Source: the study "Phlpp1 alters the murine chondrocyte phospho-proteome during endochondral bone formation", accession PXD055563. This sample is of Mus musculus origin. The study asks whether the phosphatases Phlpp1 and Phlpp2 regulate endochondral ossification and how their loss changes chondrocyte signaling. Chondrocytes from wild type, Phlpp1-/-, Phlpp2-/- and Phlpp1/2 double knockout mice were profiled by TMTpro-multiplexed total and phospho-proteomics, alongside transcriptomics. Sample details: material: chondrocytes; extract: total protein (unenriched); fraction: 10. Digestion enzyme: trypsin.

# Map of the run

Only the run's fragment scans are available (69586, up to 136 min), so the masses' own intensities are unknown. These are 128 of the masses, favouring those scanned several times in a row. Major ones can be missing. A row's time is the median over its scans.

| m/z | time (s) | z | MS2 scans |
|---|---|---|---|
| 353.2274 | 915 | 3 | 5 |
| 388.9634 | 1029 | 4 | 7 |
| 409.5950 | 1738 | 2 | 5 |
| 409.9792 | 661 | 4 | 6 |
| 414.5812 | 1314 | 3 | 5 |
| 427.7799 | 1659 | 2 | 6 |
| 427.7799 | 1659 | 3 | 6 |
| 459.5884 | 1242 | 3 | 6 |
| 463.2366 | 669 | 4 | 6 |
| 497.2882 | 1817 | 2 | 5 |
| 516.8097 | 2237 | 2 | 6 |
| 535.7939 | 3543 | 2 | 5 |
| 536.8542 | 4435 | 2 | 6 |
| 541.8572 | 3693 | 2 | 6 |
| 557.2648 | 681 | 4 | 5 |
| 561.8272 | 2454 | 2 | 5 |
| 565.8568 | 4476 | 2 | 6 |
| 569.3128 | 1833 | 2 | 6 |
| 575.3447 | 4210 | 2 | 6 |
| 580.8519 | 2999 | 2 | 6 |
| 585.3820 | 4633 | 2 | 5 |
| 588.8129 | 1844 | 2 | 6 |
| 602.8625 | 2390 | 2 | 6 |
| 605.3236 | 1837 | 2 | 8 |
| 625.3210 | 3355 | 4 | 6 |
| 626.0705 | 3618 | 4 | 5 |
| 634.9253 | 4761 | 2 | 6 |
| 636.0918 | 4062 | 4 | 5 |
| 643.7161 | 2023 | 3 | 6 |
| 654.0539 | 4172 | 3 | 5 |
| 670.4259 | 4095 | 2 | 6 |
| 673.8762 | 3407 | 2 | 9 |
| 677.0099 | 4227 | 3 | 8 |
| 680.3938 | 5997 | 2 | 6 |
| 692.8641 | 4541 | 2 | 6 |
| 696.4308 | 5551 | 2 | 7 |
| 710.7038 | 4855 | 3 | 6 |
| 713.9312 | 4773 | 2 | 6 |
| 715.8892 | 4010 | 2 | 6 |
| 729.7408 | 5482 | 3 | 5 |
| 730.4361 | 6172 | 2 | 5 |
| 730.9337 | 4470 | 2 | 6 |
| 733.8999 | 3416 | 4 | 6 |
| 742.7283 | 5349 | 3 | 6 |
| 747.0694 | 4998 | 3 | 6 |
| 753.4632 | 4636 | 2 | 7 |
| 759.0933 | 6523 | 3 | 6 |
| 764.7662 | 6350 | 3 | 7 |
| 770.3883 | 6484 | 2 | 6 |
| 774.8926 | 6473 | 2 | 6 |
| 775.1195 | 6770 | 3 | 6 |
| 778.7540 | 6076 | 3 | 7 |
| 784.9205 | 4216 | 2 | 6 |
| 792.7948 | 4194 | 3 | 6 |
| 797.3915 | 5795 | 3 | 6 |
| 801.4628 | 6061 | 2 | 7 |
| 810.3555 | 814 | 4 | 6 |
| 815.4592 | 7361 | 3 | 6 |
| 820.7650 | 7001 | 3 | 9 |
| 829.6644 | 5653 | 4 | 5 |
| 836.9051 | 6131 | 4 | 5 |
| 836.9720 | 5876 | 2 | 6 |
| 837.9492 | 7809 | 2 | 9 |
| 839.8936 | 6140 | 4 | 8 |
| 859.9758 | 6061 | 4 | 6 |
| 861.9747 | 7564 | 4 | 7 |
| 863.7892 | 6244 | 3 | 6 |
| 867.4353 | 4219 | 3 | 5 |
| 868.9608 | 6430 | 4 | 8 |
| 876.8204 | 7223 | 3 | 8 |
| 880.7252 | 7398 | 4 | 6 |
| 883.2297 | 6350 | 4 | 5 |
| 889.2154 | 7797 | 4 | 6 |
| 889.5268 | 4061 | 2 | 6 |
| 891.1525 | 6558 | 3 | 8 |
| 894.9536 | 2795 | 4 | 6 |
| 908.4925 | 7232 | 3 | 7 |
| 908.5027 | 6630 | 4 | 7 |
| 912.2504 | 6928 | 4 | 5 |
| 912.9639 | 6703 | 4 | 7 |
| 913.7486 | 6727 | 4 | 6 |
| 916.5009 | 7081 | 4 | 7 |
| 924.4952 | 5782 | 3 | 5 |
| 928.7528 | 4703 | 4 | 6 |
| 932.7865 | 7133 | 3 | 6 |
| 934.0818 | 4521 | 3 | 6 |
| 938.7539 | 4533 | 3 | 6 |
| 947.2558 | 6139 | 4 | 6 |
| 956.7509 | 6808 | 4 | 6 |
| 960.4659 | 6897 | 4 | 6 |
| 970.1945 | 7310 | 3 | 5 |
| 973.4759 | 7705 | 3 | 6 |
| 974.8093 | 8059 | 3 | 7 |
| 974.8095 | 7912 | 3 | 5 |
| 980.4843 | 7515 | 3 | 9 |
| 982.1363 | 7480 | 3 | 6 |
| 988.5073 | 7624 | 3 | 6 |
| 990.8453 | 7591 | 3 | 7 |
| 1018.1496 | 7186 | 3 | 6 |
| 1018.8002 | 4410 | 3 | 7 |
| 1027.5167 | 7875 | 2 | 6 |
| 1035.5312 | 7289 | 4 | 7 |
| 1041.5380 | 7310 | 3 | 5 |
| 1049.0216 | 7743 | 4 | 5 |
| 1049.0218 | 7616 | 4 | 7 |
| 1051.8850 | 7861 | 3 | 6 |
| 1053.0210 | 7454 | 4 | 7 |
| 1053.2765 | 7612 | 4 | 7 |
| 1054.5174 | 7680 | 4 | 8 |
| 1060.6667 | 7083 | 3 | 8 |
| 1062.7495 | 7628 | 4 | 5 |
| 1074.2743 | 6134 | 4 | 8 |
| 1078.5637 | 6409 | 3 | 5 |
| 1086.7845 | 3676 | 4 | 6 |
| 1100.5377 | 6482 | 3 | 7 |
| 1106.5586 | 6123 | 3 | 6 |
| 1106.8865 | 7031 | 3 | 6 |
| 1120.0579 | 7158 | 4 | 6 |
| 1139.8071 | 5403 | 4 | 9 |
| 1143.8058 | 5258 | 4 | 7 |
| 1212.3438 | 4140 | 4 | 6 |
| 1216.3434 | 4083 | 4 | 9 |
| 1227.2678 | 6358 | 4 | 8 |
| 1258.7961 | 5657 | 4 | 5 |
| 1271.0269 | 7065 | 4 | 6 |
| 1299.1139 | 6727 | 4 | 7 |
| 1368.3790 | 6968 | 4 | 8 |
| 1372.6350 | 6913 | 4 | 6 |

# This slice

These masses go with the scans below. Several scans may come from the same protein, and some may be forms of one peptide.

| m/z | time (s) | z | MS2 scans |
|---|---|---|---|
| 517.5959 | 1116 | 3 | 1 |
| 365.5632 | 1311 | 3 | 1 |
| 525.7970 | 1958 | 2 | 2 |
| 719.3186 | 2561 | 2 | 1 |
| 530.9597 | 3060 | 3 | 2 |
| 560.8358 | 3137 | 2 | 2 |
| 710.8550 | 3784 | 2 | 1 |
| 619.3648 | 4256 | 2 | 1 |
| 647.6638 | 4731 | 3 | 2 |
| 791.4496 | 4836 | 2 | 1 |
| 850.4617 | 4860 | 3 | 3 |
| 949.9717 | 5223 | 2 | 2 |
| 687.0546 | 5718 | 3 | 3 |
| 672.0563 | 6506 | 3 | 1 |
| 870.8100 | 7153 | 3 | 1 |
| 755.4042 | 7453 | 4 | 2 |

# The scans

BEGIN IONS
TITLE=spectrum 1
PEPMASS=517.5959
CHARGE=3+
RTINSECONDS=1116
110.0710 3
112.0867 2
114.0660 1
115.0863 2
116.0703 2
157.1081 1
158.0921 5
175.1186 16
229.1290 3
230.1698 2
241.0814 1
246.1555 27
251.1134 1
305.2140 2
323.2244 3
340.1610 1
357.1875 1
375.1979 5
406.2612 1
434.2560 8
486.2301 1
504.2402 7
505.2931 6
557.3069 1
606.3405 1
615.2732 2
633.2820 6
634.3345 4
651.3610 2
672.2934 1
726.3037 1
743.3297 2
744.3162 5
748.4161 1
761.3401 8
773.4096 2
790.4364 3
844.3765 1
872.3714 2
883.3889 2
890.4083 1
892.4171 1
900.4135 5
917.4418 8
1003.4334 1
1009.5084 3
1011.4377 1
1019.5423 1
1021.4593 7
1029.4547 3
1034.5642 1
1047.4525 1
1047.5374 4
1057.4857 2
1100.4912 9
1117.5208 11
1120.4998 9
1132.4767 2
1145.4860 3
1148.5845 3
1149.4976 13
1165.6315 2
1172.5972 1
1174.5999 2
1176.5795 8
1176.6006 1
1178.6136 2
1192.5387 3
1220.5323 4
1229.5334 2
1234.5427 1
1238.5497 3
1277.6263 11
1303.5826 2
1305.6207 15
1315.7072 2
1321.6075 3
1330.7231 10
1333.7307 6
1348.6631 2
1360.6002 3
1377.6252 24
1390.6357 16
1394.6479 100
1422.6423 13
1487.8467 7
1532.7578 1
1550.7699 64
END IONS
Candidate: (+304.21)-EAERQEEEAR 99%
Matched peaks:
* 112.0867 = imm. R-NH3
* 157.1081 = y1-H2O
* 158.0921 = y1-NH3
* 175.1186 = y1
* 229.1290 = y2-NH3
* 246.1555 = y2
* 305.2140 = whole tag
* 357.1875 = y3-H2O
* 375.1979 = y3
* 406.2612 = a1
* 434.2560 = b1
* 486.2301 = y4-H2O
* 504.2402 = y4
* 505.2931 = b2
* 606.3405 = a3
* 615.2732 = y5-H2O
* 633.2820 = y5
* 634.3345 = b3
* 743.3297 = y6-H2O
* 744.3162 = y6-NH3
* 761.3401 = y6
* 773.4096 = b4-NH3
* 790.4364 = b4
* 900.4135 = y7-NH3
* 917.4418 = y7
* 1019.5423 = a6
* 1029.4547 = y8-NH3
* 1047.5374 = b6
* 1100.4912 = y9-NH3
* 1117.5208 = y9
* 1148.5845 = a7
* 1176.5795 = b7
* 1277.6263 = a8
* 1305.6207 = b8
* 1550.7699 = prec

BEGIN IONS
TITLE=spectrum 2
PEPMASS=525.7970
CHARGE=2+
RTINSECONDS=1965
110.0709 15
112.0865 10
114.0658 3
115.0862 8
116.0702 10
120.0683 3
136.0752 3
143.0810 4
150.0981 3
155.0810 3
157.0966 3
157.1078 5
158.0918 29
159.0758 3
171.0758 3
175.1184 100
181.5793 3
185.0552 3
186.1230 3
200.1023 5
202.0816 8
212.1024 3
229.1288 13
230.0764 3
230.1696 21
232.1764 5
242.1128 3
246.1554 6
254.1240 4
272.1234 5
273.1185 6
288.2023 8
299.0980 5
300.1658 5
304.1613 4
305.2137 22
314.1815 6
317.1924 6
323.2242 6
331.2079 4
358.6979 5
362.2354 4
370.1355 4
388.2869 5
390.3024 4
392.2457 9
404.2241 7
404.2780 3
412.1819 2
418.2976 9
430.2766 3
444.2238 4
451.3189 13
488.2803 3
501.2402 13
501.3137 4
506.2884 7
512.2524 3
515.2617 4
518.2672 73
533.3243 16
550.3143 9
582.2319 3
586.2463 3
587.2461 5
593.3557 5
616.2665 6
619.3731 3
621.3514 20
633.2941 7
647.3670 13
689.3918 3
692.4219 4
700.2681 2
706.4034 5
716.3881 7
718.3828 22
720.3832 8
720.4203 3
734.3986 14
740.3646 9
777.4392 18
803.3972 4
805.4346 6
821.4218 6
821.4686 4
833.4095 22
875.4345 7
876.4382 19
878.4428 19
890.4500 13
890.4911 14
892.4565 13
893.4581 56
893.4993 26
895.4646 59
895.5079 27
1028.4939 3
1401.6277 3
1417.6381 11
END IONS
Candidate: (+304.21)-LDNSAAR 99%
Matched peaks:
* 112.0865 = imm. R-NH3
* 157.1078 = y1-H2O
* 158.0918 = y1-NH3
* 175.1184 = y1
* 229.1288 = y2-NH3
* 246.1554 = y2
* 273.1185 = int(NSA)
* 300.1658 = y3-NH3
* 305.2137 = whole tag
* 317.1924 = y3
* 390.3024 = a1
* 404.2241 = y4
* 418.2976 = b1
* 501.2402 = y5-NH3
* 518.2672 = y5
* 533.3243 = b2
* 616.2665 = y6-NH3
* 619.3731 = a3
* 633.2941 = y6
* 647.3670 = b3
* 706.4034 = a4
* 716.3881 = b4-H2O
* 734.3986 = b4
* 805.4346 = b5
Likely interfering peptide: (+304.21)-GSTAVGVR/2 at m/z 525.81, with y3 331.2079, y4 430.2766, y5 501.3137, b3 550.3143, b4 621.3514, y7 689.3918, b5 720.4203, b6 777.4392

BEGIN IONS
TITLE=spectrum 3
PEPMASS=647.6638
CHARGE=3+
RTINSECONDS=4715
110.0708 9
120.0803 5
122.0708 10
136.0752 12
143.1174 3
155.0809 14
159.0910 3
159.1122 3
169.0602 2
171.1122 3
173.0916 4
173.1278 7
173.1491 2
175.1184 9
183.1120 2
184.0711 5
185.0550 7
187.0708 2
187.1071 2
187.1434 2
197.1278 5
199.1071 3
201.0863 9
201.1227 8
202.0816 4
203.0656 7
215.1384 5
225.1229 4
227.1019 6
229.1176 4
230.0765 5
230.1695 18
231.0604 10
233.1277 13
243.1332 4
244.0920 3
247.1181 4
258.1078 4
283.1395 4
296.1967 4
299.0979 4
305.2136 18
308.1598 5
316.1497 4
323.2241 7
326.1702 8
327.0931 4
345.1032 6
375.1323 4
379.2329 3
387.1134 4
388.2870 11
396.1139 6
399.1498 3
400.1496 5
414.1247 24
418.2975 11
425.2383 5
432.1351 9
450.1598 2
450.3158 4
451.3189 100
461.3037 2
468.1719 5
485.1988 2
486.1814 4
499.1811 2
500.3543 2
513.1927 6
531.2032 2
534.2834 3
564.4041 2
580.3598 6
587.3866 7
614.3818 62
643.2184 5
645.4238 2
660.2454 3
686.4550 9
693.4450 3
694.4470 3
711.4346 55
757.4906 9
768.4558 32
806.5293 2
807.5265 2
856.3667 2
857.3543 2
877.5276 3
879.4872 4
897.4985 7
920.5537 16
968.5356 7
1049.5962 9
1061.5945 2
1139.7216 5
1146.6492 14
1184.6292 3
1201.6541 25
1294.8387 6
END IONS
Candidate: DDNSVELTVAEGPYK(+304.21) 99%
Matched peaks:
* 136.0752 = imm. Y
* 143.1174 = int(VA-CO)
* 155.0809 = int(GP)
* 159.1122 = int(SV-CO)
* 169.0602 = int(EG-H2O)
* 171.1122 = int(VA)
* 173.0916 = int(AE-CO)
* 173.1278 = int(TV-CO)
* 183.1120 = int(TV-H2O)
* 184.0711 = int(NS-H2O)
* 187.0708 = int(EG)
* 187.1071 = int(SV)
* 187.1434 = int(LT-CO)
* 197.1278 = int(LT-H2O)
* 201.0863 = int(AE)
* 201.1227 = int(TV)
* 202.0816 = int(NS)
* 203.0656 = a2
* 215.1384 = int(LT)
* 225.1229 = int(EL-H2O)
* 229.1176 = int(VE)
* 230.0765 = int(DN)
* 231.0604 = b2
* 243.1332 = int(EL)
* 258.1078 = int(AEG)
* 305.2136 = whole tag
* 316.1497 = int(SVE)
* 327.0931 = b3-H2O
* 345.1032 = b3
* 414.1247 = b4-H2O
* 432.1351 = b4
* 451.3189 = y1
* 513.1927 = b5-H2O
* 531.2032 = b5
* 614.3818 = y2
* 643.2184 = b6-NH3
* 660.2454 = b6
* 711.4346 = y3
* 768.4558 = y4
* 856.3667 = b8-H2O
* 857.3543 = b8-NH3
* 879.4872 = y5-H2O
* 897.4985 = y5
* 968.5356 = y6
* 1049.5962 = y7-H2O

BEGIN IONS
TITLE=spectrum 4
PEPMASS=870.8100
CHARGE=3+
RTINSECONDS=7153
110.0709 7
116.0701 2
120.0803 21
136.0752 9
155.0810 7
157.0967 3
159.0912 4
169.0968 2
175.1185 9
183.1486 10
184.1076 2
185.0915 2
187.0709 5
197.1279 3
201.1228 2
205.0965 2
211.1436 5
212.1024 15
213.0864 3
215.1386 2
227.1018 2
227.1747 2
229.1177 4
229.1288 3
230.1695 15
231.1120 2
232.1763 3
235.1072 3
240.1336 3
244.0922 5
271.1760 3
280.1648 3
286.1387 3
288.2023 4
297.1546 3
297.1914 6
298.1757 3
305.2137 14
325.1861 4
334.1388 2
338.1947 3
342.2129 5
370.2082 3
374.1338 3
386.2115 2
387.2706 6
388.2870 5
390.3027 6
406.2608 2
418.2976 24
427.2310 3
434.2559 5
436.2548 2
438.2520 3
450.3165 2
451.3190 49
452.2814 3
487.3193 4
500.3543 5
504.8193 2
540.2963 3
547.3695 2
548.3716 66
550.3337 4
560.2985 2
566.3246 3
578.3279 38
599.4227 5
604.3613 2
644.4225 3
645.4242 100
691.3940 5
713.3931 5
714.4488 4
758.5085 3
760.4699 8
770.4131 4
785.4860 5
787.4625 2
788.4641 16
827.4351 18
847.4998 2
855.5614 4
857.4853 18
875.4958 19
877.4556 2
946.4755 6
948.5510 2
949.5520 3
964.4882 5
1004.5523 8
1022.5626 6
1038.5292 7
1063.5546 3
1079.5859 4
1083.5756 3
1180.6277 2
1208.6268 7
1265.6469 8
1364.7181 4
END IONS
Candidate: (+304.21)-LC(+57.02)PLSFGEGVEFDPLPPK(+304.21) 99%
Matched peaks:
* 120.0803 = imm. F
* 157.0967 = int(GV)
* 183.1486 = int(PL-CO)
* 185.0915 = int(DP-CO)
* 187.0709 = int(GE)
* 201.1228 = int(LS)
* 205.0965 = int(FG)
* 211.1436 = int(PL)
* 213.0864 = int(DP)
* 229.1177 = int(VE)
* 235.1072 = int(SF)
* 244.0922 = int(GEG)
* 280.1648 = int(PLS-H2O)
* 286.1387 = int(EGV)
* 298.1757 = int(PLS)
* 305.2137 = whole tag
* 334.1388 = int(FGE)
* 390.3027 = a1
* 418.2976 = b1
* 451.3190 = y1
* 548.3716 = y2
* 550.3337 = a2
* 578.3279 = b2
* 645.4242 = y3
* 758.5085 = y4
* 760.4699 = a4
* 788.4641 = b4
* 847.4998 = a5
* 855.5614 = y5
* 857.4853 = b5-H2O
* 875.4958 = b5
* 1004.5523 = b6-H2O
* 1022.5626 = b6
* 1079.5859 = b7
* 1180.6277 = a8
* 1208.6268 = b8
* 1265.6469 = b9
* 1364.7181 = b10

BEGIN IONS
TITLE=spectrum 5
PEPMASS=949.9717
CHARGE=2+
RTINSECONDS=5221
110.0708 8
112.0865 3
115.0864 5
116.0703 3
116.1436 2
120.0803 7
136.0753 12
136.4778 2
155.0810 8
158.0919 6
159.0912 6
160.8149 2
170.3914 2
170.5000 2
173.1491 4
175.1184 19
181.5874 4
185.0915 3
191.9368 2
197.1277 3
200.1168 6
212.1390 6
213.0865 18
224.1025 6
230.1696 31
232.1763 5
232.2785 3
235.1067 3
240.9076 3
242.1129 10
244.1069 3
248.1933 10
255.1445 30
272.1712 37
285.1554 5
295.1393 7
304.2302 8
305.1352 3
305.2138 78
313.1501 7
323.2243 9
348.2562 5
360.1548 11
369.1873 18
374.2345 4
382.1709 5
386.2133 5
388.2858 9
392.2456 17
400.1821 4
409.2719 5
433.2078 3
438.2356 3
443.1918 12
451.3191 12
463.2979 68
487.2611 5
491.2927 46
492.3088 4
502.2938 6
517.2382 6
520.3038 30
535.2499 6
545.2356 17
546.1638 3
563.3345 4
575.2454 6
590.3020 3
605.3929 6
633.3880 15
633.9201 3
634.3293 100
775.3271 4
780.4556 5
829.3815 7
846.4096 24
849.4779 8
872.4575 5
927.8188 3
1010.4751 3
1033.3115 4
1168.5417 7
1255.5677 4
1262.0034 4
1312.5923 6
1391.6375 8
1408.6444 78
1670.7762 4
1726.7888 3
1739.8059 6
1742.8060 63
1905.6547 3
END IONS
Candidate: (+304.21)-WPGSASYPDFTNPR 99%
Matched peaks:
* 112.0865 = imm. R-NH3
* 120.0803 = imm. F
* 136.0753 = imm. Y
* 155.0810 = int(PG)
* 158.0919 = y1-NH3
* 159.0912 = imm. W
* 175.1184 = y1
* 185.0915 = int(PD-CO)
* 213.0865 = int(PD)
* 224.1025 = int(PGS-H2O)
* 242.1129 = int(PGS)
* 255.1445 = y2-NH3
* 272.1712 = y2
* 295.1393 = int(TNP-H2O)
* 305.2138 = whole tag
* 313.1501 = int(TNP)
* 360.1548 = int(PDF)
* 369.1873 = y3-NH3
* 386.2133 = y3
* 400.1821 = int(PGSAS)
* 463.2979 = a1
* 487.2611 = y4
* 491.2927 = b1
* 575.2454 = int(PDFTN)
* 634.3293 = y5
* 829.3815 = y7-NH3
* 846.4096 = y7
* 872.4575 = b6-H2O
* 1408.6444 = y13

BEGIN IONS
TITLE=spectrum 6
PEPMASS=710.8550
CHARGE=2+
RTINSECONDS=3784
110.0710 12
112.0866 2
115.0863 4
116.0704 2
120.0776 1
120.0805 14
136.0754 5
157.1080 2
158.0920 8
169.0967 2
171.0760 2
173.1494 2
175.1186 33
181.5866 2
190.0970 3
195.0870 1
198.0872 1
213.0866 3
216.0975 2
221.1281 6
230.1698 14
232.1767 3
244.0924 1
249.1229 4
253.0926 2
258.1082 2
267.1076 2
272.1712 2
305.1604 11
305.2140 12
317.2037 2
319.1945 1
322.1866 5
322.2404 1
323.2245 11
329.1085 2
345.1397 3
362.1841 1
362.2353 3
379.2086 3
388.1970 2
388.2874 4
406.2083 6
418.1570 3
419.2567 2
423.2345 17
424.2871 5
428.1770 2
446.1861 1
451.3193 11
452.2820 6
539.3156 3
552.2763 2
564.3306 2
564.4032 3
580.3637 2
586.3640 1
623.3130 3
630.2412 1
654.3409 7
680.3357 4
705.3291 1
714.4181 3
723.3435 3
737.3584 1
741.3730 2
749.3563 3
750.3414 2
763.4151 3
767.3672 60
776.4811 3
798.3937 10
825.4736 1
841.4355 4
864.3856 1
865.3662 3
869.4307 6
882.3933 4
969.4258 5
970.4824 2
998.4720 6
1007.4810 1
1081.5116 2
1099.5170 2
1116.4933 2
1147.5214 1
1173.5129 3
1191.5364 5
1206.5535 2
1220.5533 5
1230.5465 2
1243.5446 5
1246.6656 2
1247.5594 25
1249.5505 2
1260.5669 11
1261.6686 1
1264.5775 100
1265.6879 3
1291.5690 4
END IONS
Candidate: (+304.21)-FSDSGAETFR 99%
Matched peaks:
* 112.0866 = imm. R-NH3
* 120.0805 = imm. F
* 157.1080 = y1-H2O
* 158.0920 = y1-NH3
* 175.1186 = y1
* 198.0872 = int(SGA-H2O)
* 216.0975 = int(SGA)
* 258.1082 = int(GAE)
* 305.1604 = y2-NH3
* 305.2140 = whole tag
* 322.1866 = y2
* 345.1397 = int(SGAE)
* 406.2083 = y3-NH3
* 423.2345 = y3
* 424.2871 = a1
* 452.2820 = b1
* 539.3156 = b2
* 552.2763 = y4
* 623.3130 = y5
* 654.3409 = b3
* 680.3357 = y6
* 741.3730 = b4
* 749.3563 = y7-H2O
* 750.3414 = y7-NH3
* 767.3672 = y7
* 798.3937 = b5
* 841.4355 = a6
* 864.3856 = y8-H2O
* 865.3662 = y8-NH3
* 869.4307 = b6
* 882.3933 = y8
* 969.4258 = y9
* 970.4824 = a7
* 998.4720 = b7
* 1081.5116 = b8-H2O
* 1099.5170 = b8

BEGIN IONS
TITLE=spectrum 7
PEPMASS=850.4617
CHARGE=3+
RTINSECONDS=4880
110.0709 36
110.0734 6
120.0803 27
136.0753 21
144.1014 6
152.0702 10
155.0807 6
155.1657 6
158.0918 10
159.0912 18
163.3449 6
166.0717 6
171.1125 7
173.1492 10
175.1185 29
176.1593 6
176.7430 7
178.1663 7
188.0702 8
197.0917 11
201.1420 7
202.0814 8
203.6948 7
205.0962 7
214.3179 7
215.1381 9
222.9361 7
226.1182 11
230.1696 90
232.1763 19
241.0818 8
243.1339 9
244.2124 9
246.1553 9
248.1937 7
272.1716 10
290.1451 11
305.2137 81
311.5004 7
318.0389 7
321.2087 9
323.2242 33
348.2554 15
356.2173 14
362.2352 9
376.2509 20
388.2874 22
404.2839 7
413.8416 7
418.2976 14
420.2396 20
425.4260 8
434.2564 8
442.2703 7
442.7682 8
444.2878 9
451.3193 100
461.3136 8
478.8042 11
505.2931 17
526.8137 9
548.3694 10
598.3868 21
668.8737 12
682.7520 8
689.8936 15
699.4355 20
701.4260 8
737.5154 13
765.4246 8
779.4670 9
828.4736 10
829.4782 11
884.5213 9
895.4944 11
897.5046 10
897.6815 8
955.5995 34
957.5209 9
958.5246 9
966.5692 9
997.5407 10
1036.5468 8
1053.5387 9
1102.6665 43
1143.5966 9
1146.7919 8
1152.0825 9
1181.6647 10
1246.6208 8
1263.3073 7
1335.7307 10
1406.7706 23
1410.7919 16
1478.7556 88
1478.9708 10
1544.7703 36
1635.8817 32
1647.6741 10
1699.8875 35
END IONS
Candidate: (+304.21)-AEK(+304.21)DEPGAWEETFK(+304.21) 99%
Matched peaks:
* 120.0803 = imm. F
* 159.0912 = imm. W
* 226.1182 = int(PGA)
* 305.2137 = whole tag
* 348.2554 = a1
* 376.2509 = b1
* 451.3193 = y1
* 505.2931 = b2
* 526.8137 = b4^2
* 598.3868 = y2
* 699.4355 = y3
* 828.4736 = y4
* 957.5209 = y5
* 958.5246 = y5+i
* 1143.5966 = y6
* 1181.6647 = b5
* 1335.7307 = b7
* 1406.7706 = b8

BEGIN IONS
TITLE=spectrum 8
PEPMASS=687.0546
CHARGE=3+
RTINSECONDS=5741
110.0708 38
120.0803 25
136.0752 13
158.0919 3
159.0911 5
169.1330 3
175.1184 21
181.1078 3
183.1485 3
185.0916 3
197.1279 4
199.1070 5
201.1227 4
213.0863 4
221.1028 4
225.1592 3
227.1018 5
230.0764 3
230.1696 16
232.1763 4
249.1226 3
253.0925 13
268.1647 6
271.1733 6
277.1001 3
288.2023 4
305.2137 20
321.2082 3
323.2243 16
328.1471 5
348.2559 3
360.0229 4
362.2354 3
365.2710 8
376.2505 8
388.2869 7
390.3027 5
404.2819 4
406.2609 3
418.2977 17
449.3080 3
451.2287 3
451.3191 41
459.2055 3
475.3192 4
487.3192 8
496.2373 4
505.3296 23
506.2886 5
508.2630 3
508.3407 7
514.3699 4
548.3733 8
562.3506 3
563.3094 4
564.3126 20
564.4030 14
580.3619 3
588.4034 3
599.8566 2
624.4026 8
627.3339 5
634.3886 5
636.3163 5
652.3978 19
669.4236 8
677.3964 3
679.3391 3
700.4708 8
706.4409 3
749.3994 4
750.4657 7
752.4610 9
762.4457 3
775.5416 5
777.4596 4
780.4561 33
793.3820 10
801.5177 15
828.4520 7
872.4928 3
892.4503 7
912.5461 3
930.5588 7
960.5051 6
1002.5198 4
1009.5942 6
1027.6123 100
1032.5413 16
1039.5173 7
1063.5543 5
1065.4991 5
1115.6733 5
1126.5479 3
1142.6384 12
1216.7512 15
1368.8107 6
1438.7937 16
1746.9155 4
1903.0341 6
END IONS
Candidate: (+304.21)-LSFQHDPETSVLILR 99%
Matched peaks:
* 110.0708 = imm. H
* 120.0803 = imm. F
* 158.0919 = y1-NH3
* 175.1184 = y1
* 185.0916 = int(DP-CO)
* 199.1070 = int(PE-CO)
* 213.0863 = int(DP)
* 227.1018 = int(PE)
* 253.0925 = int(HD)
* 271.1733 = y2-NH3
* 288.2023 = y2
* 305.2137 = whole tag
* 328.1471 = int(PET)
* 390.3027 = a1
* 418.2977 = b1
* 487.3192 = b2-H2O
* 505.3296 = b2
* 508.2630 = b6-NH3^2
* 514.3699 = y4
* 563.3094 = y10-NH3^2
* 624.4026 = a3
* 627.3339 = int(PETSVL)
* 634.3886 = b3-H2O
* 652.3978 = b3
* 700.4708 = y6
* 752.4610 = a4
* 762.4457 = b4-H2O
* 780.4561 = b4
* 801.5177 = y7
* 912.5461 = y8-H2O
* 930.5588 = y8
* 1009.5942 = y9-H2O
* 1027.6123 = y9
* 1032.5413 = b6
* 1142.6384 = y10

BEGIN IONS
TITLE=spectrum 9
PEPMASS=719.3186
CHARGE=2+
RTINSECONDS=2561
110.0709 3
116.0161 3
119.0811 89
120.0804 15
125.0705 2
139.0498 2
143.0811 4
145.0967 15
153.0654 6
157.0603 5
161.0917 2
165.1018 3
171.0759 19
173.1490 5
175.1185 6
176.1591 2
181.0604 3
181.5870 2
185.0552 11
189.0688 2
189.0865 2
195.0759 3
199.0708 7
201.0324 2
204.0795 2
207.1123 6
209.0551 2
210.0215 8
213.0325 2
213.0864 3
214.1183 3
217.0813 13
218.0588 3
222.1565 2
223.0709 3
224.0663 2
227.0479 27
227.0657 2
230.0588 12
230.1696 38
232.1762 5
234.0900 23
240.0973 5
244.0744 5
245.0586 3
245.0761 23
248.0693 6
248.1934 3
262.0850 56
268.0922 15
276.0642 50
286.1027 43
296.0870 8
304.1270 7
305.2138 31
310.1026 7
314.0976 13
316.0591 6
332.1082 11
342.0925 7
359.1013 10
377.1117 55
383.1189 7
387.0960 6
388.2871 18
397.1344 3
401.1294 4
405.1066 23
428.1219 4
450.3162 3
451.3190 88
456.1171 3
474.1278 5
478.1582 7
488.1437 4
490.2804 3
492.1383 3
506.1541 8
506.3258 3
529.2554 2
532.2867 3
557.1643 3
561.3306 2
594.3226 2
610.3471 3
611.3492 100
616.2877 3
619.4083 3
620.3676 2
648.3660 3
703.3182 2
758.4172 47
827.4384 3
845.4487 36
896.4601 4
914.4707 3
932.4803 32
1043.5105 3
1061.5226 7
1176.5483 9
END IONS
Candidate: TC(+57.02)DESSFC(+57.02)K(+304.21) 99%
Matched peaks:
* 120.0804 = imm. F
* 189.0865 = int(ES-CO)
* 199.0708 = int(ES-H2O)
* 217.0813 = int(ES)
* 227.0657 = int(DE-H2O)
* 234.0900 = a2
* 244.0744 = b2-H2O
* 245.0761 = int(DE)
* 248.0693 = int(C(+57.02)D-CO)
* 262.0850 = b2
* 276.0642 = int(C(+57.02)D)
* 305.2138 = whole tag
* 314.0976 = int(DES-H2O)
* 332.1082 = int(DES)
* 359.1013 = b3-H2O
* 377.1117 = b3
* 387.0960 = int(C(+57.02)DE-H2O)
* 405.1066 = int(C(+57.02)DE)
* 451.3190 = y1
* 478.1582 = a4
* 488.1437 = b4-H2O
* 492.1383 = int(C(+57.02)DES)
* 506.1541 = b4
* 594.3226 = y2-NH3
* 611.3492 = y2
* 758.4172 = y3
* 827.4384 = y4-H2O
* 845.4487 = y4
* 914.4707 = y5-H2O
* 932.4803 = y5
* 1043.5105 = y6-H2O
* 1061.5226 = y6
* 1176.5483 = y7

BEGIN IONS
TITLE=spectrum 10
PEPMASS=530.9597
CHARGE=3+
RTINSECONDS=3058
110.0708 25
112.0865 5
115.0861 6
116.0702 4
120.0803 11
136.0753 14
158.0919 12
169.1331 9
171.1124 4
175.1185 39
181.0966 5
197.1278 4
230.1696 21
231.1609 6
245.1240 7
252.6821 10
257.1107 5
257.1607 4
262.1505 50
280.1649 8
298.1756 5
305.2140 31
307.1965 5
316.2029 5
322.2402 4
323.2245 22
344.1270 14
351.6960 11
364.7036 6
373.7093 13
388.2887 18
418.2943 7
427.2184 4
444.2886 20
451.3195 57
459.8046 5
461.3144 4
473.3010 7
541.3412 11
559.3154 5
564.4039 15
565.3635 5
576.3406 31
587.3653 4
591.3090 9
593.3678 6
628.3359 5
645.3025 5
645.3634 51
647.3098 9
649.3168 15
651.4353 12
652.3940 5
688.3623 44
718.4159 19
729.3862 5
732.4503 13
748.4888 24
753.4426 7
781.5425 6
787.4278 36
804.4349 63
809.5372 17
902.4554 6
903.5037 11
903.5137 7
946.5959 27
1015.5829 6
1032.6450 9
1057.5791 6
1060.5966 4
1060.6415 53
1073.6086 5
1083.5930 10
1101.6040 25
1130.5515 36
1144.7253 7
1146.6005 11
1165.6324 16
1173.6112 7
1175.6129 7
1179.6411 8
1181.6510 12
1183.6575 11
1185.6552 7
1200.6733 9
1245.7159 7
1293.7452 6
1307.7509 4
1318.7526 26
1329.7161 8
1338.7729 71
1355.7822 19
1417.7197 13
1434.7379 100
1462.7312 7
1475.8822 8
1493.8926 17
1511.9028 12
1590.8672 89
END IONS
Candidate: (+304.21)-RPMDVPTVESR 99%
Matched peaks:
* 112.0865 = imm. R-NH3
* 158.0919 = y1-NH3
* 175.1185 = y1
* 231.1609 = b1^2
* 245.1240 = y2-NH3
* 262.1505 = y2
* 280.1649 = int(VPT-H2O)
* 298.1756 = int(VPT)
* 305.2140 = whole tag
* 344.1270 = int(PMD)
* 427.2184 = int(PTVE)
* 461.3144 = b1
* 541.3412 = b2-NH3
* 591.3090 = y5
* 688.3623 = y6
* 787.4278 = y7
* 804.4349 = b4
* 902.4554 = y8
* 903.5037 = b5
* 1073.6086 = a7
* 1083.5930 = b7-H2O
* 1101.6040 = b7
* 1130.5515 = y10
* 1200.6733 = b8
* 1329.7161 = b9
* 1590.8672 = prec

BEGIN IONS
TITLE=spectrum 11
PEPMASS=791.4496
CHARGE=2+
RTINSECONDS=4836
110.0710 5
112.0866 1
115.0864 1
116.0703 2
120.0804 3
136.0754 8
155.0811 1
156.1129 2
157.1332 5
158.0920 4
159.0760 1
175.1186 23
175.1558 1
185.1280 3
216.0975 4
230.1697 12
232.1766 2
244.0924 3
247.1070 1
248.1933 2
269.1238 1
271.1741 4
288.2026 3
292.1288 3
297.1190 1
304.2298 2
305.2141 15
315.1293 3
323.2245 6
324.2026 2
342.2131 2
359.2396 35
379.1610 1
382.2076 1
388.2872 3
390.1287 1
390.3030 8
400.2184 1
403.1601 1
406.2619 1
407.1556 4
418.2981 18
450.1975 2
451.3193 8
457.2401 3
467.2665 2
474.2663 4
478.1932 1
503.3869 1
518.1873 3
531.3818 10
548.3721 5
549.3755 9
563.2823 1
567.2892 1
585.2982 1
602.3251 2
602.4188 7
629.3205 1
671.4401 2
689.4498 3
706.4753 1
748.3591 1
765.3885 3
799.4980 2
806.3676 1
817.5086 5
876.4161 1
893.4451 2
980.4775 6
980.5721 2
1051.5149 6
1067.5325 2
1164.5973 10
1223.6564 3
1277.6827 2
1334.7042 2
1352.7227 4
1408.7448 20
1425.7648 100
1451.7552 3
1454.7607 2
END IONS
Candidate: (+304.21)-LLASQYQDAIR 99%
Matched peaks:
* 112.0866 = imm. R-NH3
* 136.0754 = imm. Y
* 157.1332 = int(LA-CO)
* 158.0920 = y1-NH3
* 159.0760 = int(AS)
* 175.1186 = y1
* 185.1280 = int(LA)
* 216.0975 = int(SQ)
* 244.0924 = int(QD)
* 271.1741 = y2-NH3
* 288.2026 = y2
* 292.1288 = int(QY)
* 305.2141 = whole tag
* 315.1293 = int(QDA)
* 342.2131 = y3-NH3
* 359.2396 = y3
* 379.1610 = int(SQY)
* 390.3030 = a1
* 400.2184 = int(LASQ)
* 407.1556 = int(YQD)
* 418.2981 = b1
* 450.1975 = int(ASQY)
* 457.2401 = y4-NH3
* 474.2663 = y4
* 478.1932 = int(YQDA)
* 503.3869 = a2
* 531.3818 = b2
* 585.2982 = y5-NH3
* 602.3251 = y5
* 602.4188 = b3
* 671.4401 = b4-H2O
* 689.4498 = b4
* 748.3591 = y6-NH3
* 765.3885 = y6
* 799.4980 = b5-H2O
* 817.5086 = b5
* 876.4161 = y7-NH3
* 893.4451 = y7
* 980.4775 = y8
* 980.5721 = b6
* 1051.5149 = y9
* 1164.5973 = y10
* 1223.6564 = b8

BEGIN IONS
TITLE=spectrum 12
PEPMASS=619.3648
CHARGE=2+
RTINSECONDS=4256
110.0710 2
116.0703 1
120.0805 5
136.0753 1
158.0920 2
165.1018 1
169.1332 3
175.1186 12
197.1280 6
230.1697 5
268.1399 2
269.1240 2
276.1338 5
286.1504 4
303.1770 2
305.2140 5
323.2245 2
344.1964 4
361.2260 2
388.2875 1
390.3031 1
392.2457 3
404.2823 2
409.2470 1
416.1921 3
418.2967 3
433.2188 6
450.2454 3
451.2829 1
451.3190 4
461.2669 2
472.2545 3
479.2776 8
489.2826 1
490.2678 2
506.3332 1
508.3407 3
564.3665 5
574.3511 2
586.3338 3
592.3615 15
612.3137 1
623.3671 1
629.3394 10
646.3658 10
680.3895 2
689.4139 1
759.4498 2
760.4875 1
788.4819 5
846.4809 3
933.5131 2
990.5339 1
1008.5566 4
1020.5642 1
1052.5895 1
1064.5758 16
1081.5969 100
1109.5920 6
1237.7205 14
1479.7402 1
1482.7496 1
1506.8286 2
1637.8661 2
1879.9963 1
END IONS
Candidate: (+304.21)-SSIPVFQR 99%
Matched peaks:
* 120.0805 = imm. F
* 158.0920 = y1-NH3
* 175.1186 = y1
* 286.1504 = y2-NH3
* 303.1770 = y2
* 305.2140 = whole tag
* 344.1964 = int(PVF)
* 392.2457 = b1
* 433.2188 = y3-NH3
* 450.2454 = y3
* 451.2829 = a2
* 461.2669 = b2-H2O
* 472.2545 = int(PVFQ)
* 479.2776 = b2
* 564.3665 = a3
* 574.3511 = b3-H2O
* 592.3615 = b3
* 629.3394 = y5-NH3
* 646.3658 = y5
* 689.4139 = b4
* 759.4498 = y6
* 760.4875 = a5
* 788.4819 = b5
* 846.4809 = y7
* 1237.7205 = prec

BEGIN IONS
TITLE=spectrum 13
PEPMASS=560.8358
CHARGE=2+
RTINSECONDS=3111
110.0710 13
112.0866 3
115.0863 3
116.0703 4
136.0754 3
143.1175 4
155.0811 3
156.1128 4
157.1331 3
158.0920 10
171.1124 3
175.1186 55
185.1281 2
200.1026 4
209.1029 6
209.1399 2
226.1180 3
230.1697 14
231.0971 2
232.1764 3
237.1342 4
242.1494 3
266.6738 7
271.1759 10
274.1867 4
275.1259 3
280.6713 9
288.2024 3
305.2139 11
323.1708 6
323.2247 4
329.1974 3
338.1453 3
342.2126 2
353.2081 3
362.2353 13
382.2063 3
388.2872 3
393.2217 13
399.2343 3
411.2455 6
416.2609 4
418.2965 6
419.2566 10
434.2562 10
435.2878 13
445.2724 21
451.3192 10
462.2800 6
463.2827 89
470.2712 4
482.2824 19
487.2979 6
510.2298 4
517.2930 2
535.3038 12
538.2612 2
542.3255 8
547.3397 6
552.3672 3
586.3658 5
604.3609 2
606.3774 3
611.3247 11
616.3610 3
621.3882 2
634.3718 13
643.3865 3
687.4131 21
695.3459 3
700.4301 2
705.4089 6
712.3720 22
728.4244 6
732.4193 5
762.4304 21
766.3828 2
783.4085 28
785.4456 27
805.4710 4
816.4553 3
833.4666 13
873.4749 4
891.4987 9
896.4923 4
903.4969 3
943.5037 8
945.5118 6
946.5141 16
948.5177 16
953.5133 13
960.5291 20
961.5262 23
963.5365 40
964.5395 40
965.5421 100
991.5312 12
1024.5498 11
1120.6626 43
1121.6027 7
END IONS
Candidate: (+304.21)-ETVAGALR 99%
Matched peaks:
* 112.0866 = imm. R-NH3
* 158.0920 = y1-NH3
* 175.1186 = y1
* 271.1759 = y2-NH3
* 288.2024 = y2
* 305.2139 = whole tag
* 342.2126 = y3-NH3
* 399.2343 = y4-NH3
* 416.2609 = y4
* 434.2562 = b1
* 470.2712 = y5-NH3
* 487.2979 = y5
* 517.2930 = b2-H2O
* 535.3038 = b2
* 586.3658 = y6
* 606.3774 = a3
* 616.3610 = b3-H2O
* 634.3718 = b3
* 687.4131 = y7
* 705.4089 = b4
* 762.4304 = b5
* 805.4710 = a6
* 833.4666 = b6
* 1120.6626 = prec

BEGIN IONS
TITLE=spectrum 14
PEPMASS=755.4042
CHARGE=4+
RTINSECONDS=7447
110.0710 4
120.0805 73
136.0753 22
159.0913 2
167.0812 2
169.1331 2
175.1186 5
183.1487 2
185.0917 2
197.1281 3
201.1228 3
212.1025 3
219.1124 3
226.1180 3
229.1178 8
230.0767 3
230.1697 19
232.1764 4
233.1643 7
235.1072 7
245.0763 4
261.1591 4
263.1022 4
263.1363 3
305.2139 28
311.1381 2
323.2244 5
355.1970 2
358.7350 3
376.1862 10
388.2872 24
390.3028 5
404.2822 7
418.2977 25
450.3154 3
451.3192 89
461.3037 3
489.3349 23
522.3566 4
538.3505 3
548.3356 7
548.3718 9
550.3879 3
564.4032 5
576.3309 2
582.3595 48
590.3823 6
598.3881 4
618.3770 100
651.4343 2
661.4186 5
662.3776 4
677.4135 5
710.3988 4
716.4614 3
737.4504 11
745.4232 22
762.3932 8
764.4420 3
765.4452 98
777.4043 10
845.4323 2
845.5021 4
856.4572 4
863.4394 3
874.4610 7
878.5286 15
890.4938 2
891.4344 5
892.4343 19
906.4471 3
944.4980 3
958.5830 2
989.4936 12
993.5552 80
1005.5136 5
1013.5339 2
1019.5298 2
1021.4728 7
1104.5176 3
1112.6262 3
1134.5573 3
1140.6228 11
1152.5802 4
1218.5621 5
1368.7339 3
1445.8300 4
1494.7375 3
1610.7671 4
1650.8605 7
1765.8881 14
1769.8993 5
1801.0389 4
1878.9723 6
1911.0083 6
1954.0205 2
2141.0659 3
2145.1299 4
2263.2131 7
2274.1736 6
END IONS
Candidate: (+304.21)-LAEFIDFLDK(+304.21)NDDEYMK(+304.21) 99%
Matched peaks:
* 120.0805 = imm. F
* 136.0753 = imm. Y
* 201.1228 = int(ID-CO)
* 229.1178 = int(ID)
* 230.0767 = int(ND)
* 233.1643 = int(FI-CO)
* 235.1072 = int(DF-CO)
* 245.0763 = int(DE)
* 261.1591 = int(FI)
* 263.1022 = int(DF)
* 305.2139 = whole tag
* 376.1862 = int(FID)
* 390.3028 = a1
* 418.2977 = b1
* 451.3192 = y1
* 489.3349 = b2
* 548.3356 = int(DK(+304.21))
* 582.3595 = y2
* 590.3823 = a3
* 618.3770 = b3
* 661.4186 = int(LDK(+304.21))
* 662.3776 = int(DK(+304.21)N)
* 737.4504 = a4
* 745.4232 = y3
* 765.4452 = b4
* 777.4043 = int(DK(+304.21)ND)
* 856.4572 = y4-H2O
* 874.4610 = y4
* 878.5286 = b5
* 989.4936 = y5
* 993.5552 = b6
* 1104.5176 = y6
* 1112.6262 = a7
* 1140.6228 = b7
* 1218.5621 = y7
* 1368.7339 = b9
* 1650.8605 = y8
* 1765.8881 = y9
* 1801.0389 = b10
* 1878.9723 = y10
* 2141.0659 = y12
* 2145.1299 = b13
* 2274.1736 = b14

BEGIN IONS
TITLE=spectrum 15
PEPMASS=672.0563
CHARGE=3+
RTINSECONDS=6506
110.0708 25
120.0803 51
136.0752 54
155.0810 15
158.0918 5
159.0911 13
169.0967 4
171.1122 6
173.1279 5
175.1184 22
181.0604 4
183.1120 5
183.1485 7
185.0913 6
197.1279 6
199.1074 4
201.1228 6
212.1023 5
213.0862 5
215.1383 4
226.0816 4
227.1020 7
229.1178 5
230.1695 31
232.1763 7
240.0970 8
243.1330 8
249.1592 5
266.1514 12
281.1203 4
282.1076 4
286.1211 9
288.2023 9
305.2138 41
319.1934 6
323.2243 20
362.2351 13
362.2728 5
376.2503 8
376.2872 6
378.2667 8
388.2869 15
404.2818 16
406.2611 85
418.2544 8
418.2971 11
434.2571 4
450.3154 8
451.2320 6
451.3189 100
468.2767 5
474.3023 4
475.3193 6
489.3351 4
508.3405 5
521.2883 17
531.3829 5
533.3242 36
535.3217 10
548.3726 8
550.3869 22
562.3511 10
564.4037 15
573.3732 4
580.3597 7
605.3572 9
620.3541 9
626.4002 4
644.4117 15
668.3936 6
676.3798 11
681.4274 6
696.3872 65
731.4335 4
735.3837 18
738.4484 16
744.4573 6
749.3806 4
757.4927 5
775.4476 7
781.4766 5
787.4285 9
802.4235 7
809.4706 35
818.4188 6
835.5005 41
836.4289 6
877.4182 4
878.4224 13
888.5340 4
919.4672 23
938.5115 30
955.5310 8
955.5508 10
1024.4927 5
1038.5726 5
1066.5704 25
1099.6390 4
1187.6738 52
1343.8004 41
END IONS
Candidate: (+304.21)-VEYLEQLPGMVK(+304.21) 99%
Matched peaks:
* 136.0752 = imm. Y
* 286.1211 = int(PGM)
* 305.2138 = whole tag
* 376.2872 = a1
* 404.2818 = b1
* 418.2544 = y5^2
* 451.3189 = y1
* 533.3242 = b2
* 550.3869 = y2
* 668.3936 = a3
* 681.4274 = y3
* 696.3872 = b3
* 738.4484 = y4
* 781.4766 = a4
* 809.4706 = b4
* 835.5005 = y5
* 938.5115 = b5
* 1038.5726 = a6
* 1066.5704 = b6
* 1187.6738 = y8-H2O

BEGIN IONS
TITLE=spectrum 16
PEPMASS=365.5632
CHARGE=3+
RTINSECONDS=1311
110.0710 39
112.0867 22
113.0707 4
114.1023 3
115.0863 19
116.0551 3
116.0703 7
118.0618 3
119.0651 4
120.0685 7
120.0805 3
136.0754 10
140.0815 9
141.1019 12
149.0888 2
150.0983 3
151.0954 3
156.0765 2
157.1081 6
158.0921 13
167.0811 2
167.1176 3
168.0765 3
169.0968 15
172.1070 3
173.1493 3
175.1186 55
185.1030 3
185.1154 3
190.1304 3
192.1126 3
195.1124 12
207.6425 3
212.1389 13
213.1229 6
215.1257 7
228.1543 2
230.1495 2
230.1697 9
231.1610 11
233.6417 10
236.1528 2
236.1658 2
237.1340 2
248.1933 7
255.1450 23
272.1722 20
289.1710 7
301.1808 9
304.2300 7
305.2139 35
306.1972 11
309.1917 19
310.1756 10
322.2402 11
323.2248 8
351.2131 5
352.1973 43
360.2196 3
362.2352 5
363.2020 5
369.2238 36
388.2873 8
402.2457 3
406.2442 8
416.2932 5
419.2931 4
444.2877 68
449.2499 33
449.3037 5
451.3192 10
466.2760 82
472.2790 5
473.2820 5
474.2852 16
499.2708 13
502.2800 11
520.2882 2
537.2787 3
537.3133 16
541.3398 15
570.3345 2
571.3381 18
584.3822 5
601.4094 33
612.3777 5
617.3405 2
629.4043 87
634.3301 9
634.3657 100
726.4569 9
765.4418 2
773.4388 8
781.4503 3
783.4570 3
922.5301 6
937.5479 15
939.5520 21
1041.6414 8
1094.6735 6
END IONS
Candidate: (+304.21)-RPAPPPR 99%
Matched peaks:
* 112.0867 = imm. R-NH3
* 141.1019 = int(PA-CO)
* 157.1081 = y1-H2O
* 158.0921 = y1-NH3
* 167.1176 = int(PP-CO)
* 169.0968 = int(PA)
* 175.1186 = y1
* 185.1154 = y3^2
* 195.1124 = int(PP)
* 231.1610 = b1^2
* 233.6417 = y4^2
* 255.1450 = y2-NH3
* 272.1722 = y2
* 305.2139 = whole tag
* 306.1972 = b3-H2O^2
* 351.2131 = y3-H2O
* 352.1973 = y3-NH3
* 363.2020 = int(PAPP)
* 369.2238 = y3
* 449.2499 = y4-NH3
* 466.2760 = y4
* 520.2882 = y5-NH3
* 537.3133 = y5
* 541.3398 = b2-NH3
* 601.4094 = a3
* 612.3777 = b3-NH3
* 617.3405 = y6-NH3
* 629.4043 = b3
* 634.3657 = y6
* 726.4569 = b4
* 1094.6735 = prec

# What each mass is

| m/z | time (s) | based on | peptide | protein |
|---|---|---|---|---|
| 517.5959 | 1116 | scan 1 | (+304.21)-EAERQEEEAR | Cracd |
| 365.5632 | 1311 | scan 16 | (+304.21)-RPAPPPR | Fut11 (or a close relative) |
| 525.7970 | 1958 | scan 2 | (+304.21)-LDNSAAR | Cracd |
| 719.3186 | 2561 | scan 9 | TC(+57.02)DESSFC(+57.02)K(+304.21) | Ganab |
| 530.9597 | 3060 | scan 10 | (+304.21)-RPMDVPTVESR | Cracd |
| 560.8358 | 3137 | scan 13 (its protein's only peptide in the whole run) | (+304.21)-ETVAGALR | Cd2bp2 (rests on one peptide) |
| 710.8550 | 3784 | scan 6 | (+304.21)-FSDSGAETFR | Cracd |
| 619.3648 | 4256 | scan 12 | (+304.21)-SSIPVFQR | Ganab |
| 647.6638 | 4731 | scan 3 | DDNSVELTVAEGPYK(+304.21) | Ganab |
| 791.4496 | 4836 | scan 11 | (+304.21)-LLASQYQDAIR | Ganab |
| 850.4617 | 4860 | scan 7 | (+304.21)-AEK(+304.21)DEPGAWEETFK(+304.21) | Ganab |
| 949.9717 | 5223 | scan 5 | (+304.21)-WPGSASYPDFTNPR | Ganab |
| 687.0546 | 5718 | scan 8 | (+304.21)-LSFQHDPETSVLILR | Ganab |
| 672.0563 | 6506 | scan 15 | (+304.21)-VEYLEQLPGMVK(+304.21) | Gstm4 |
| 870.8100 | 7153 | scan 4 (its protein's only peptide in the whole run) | (+304.21)-LC(+57.02)PLSFGEGVEFDPLPPK(+304.21) | Rflnb (rests on one peptide) |
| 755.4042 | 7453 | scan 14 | (+304.21)-LAEFIDFLDK(+304.21)NDDEYMK(+304.21) | Fut11 |

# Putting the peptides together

- Scans 1, 2, 6 and 10: 4 peptides of Capping protein-inhibiting regulator of actin dynamics (Cracd, Q5PR69). These scans cover residues 152-158, 365-374, 708-718 and 799-808 of its 1291 residues.
- Scans 3, 5, 7, 8, 9, 11 and 12: 7 peptides of Neutral alpha-glucosidase AB (Ganab, Q8BHN3). These scans cover residues 40-48, 134-148, 218-231, 503-516, 688-698, 798-805 and 915-929 of its 944 residues.
- Scans 14 and 16: 2 peptides of GDP-fucose protein O-fucosyltransferase 4 (Fut11, Q8BHC9). These scans cover residues 188-194 and 329-345 of its 489 residues. 1 of the peptides could also come from a close relative.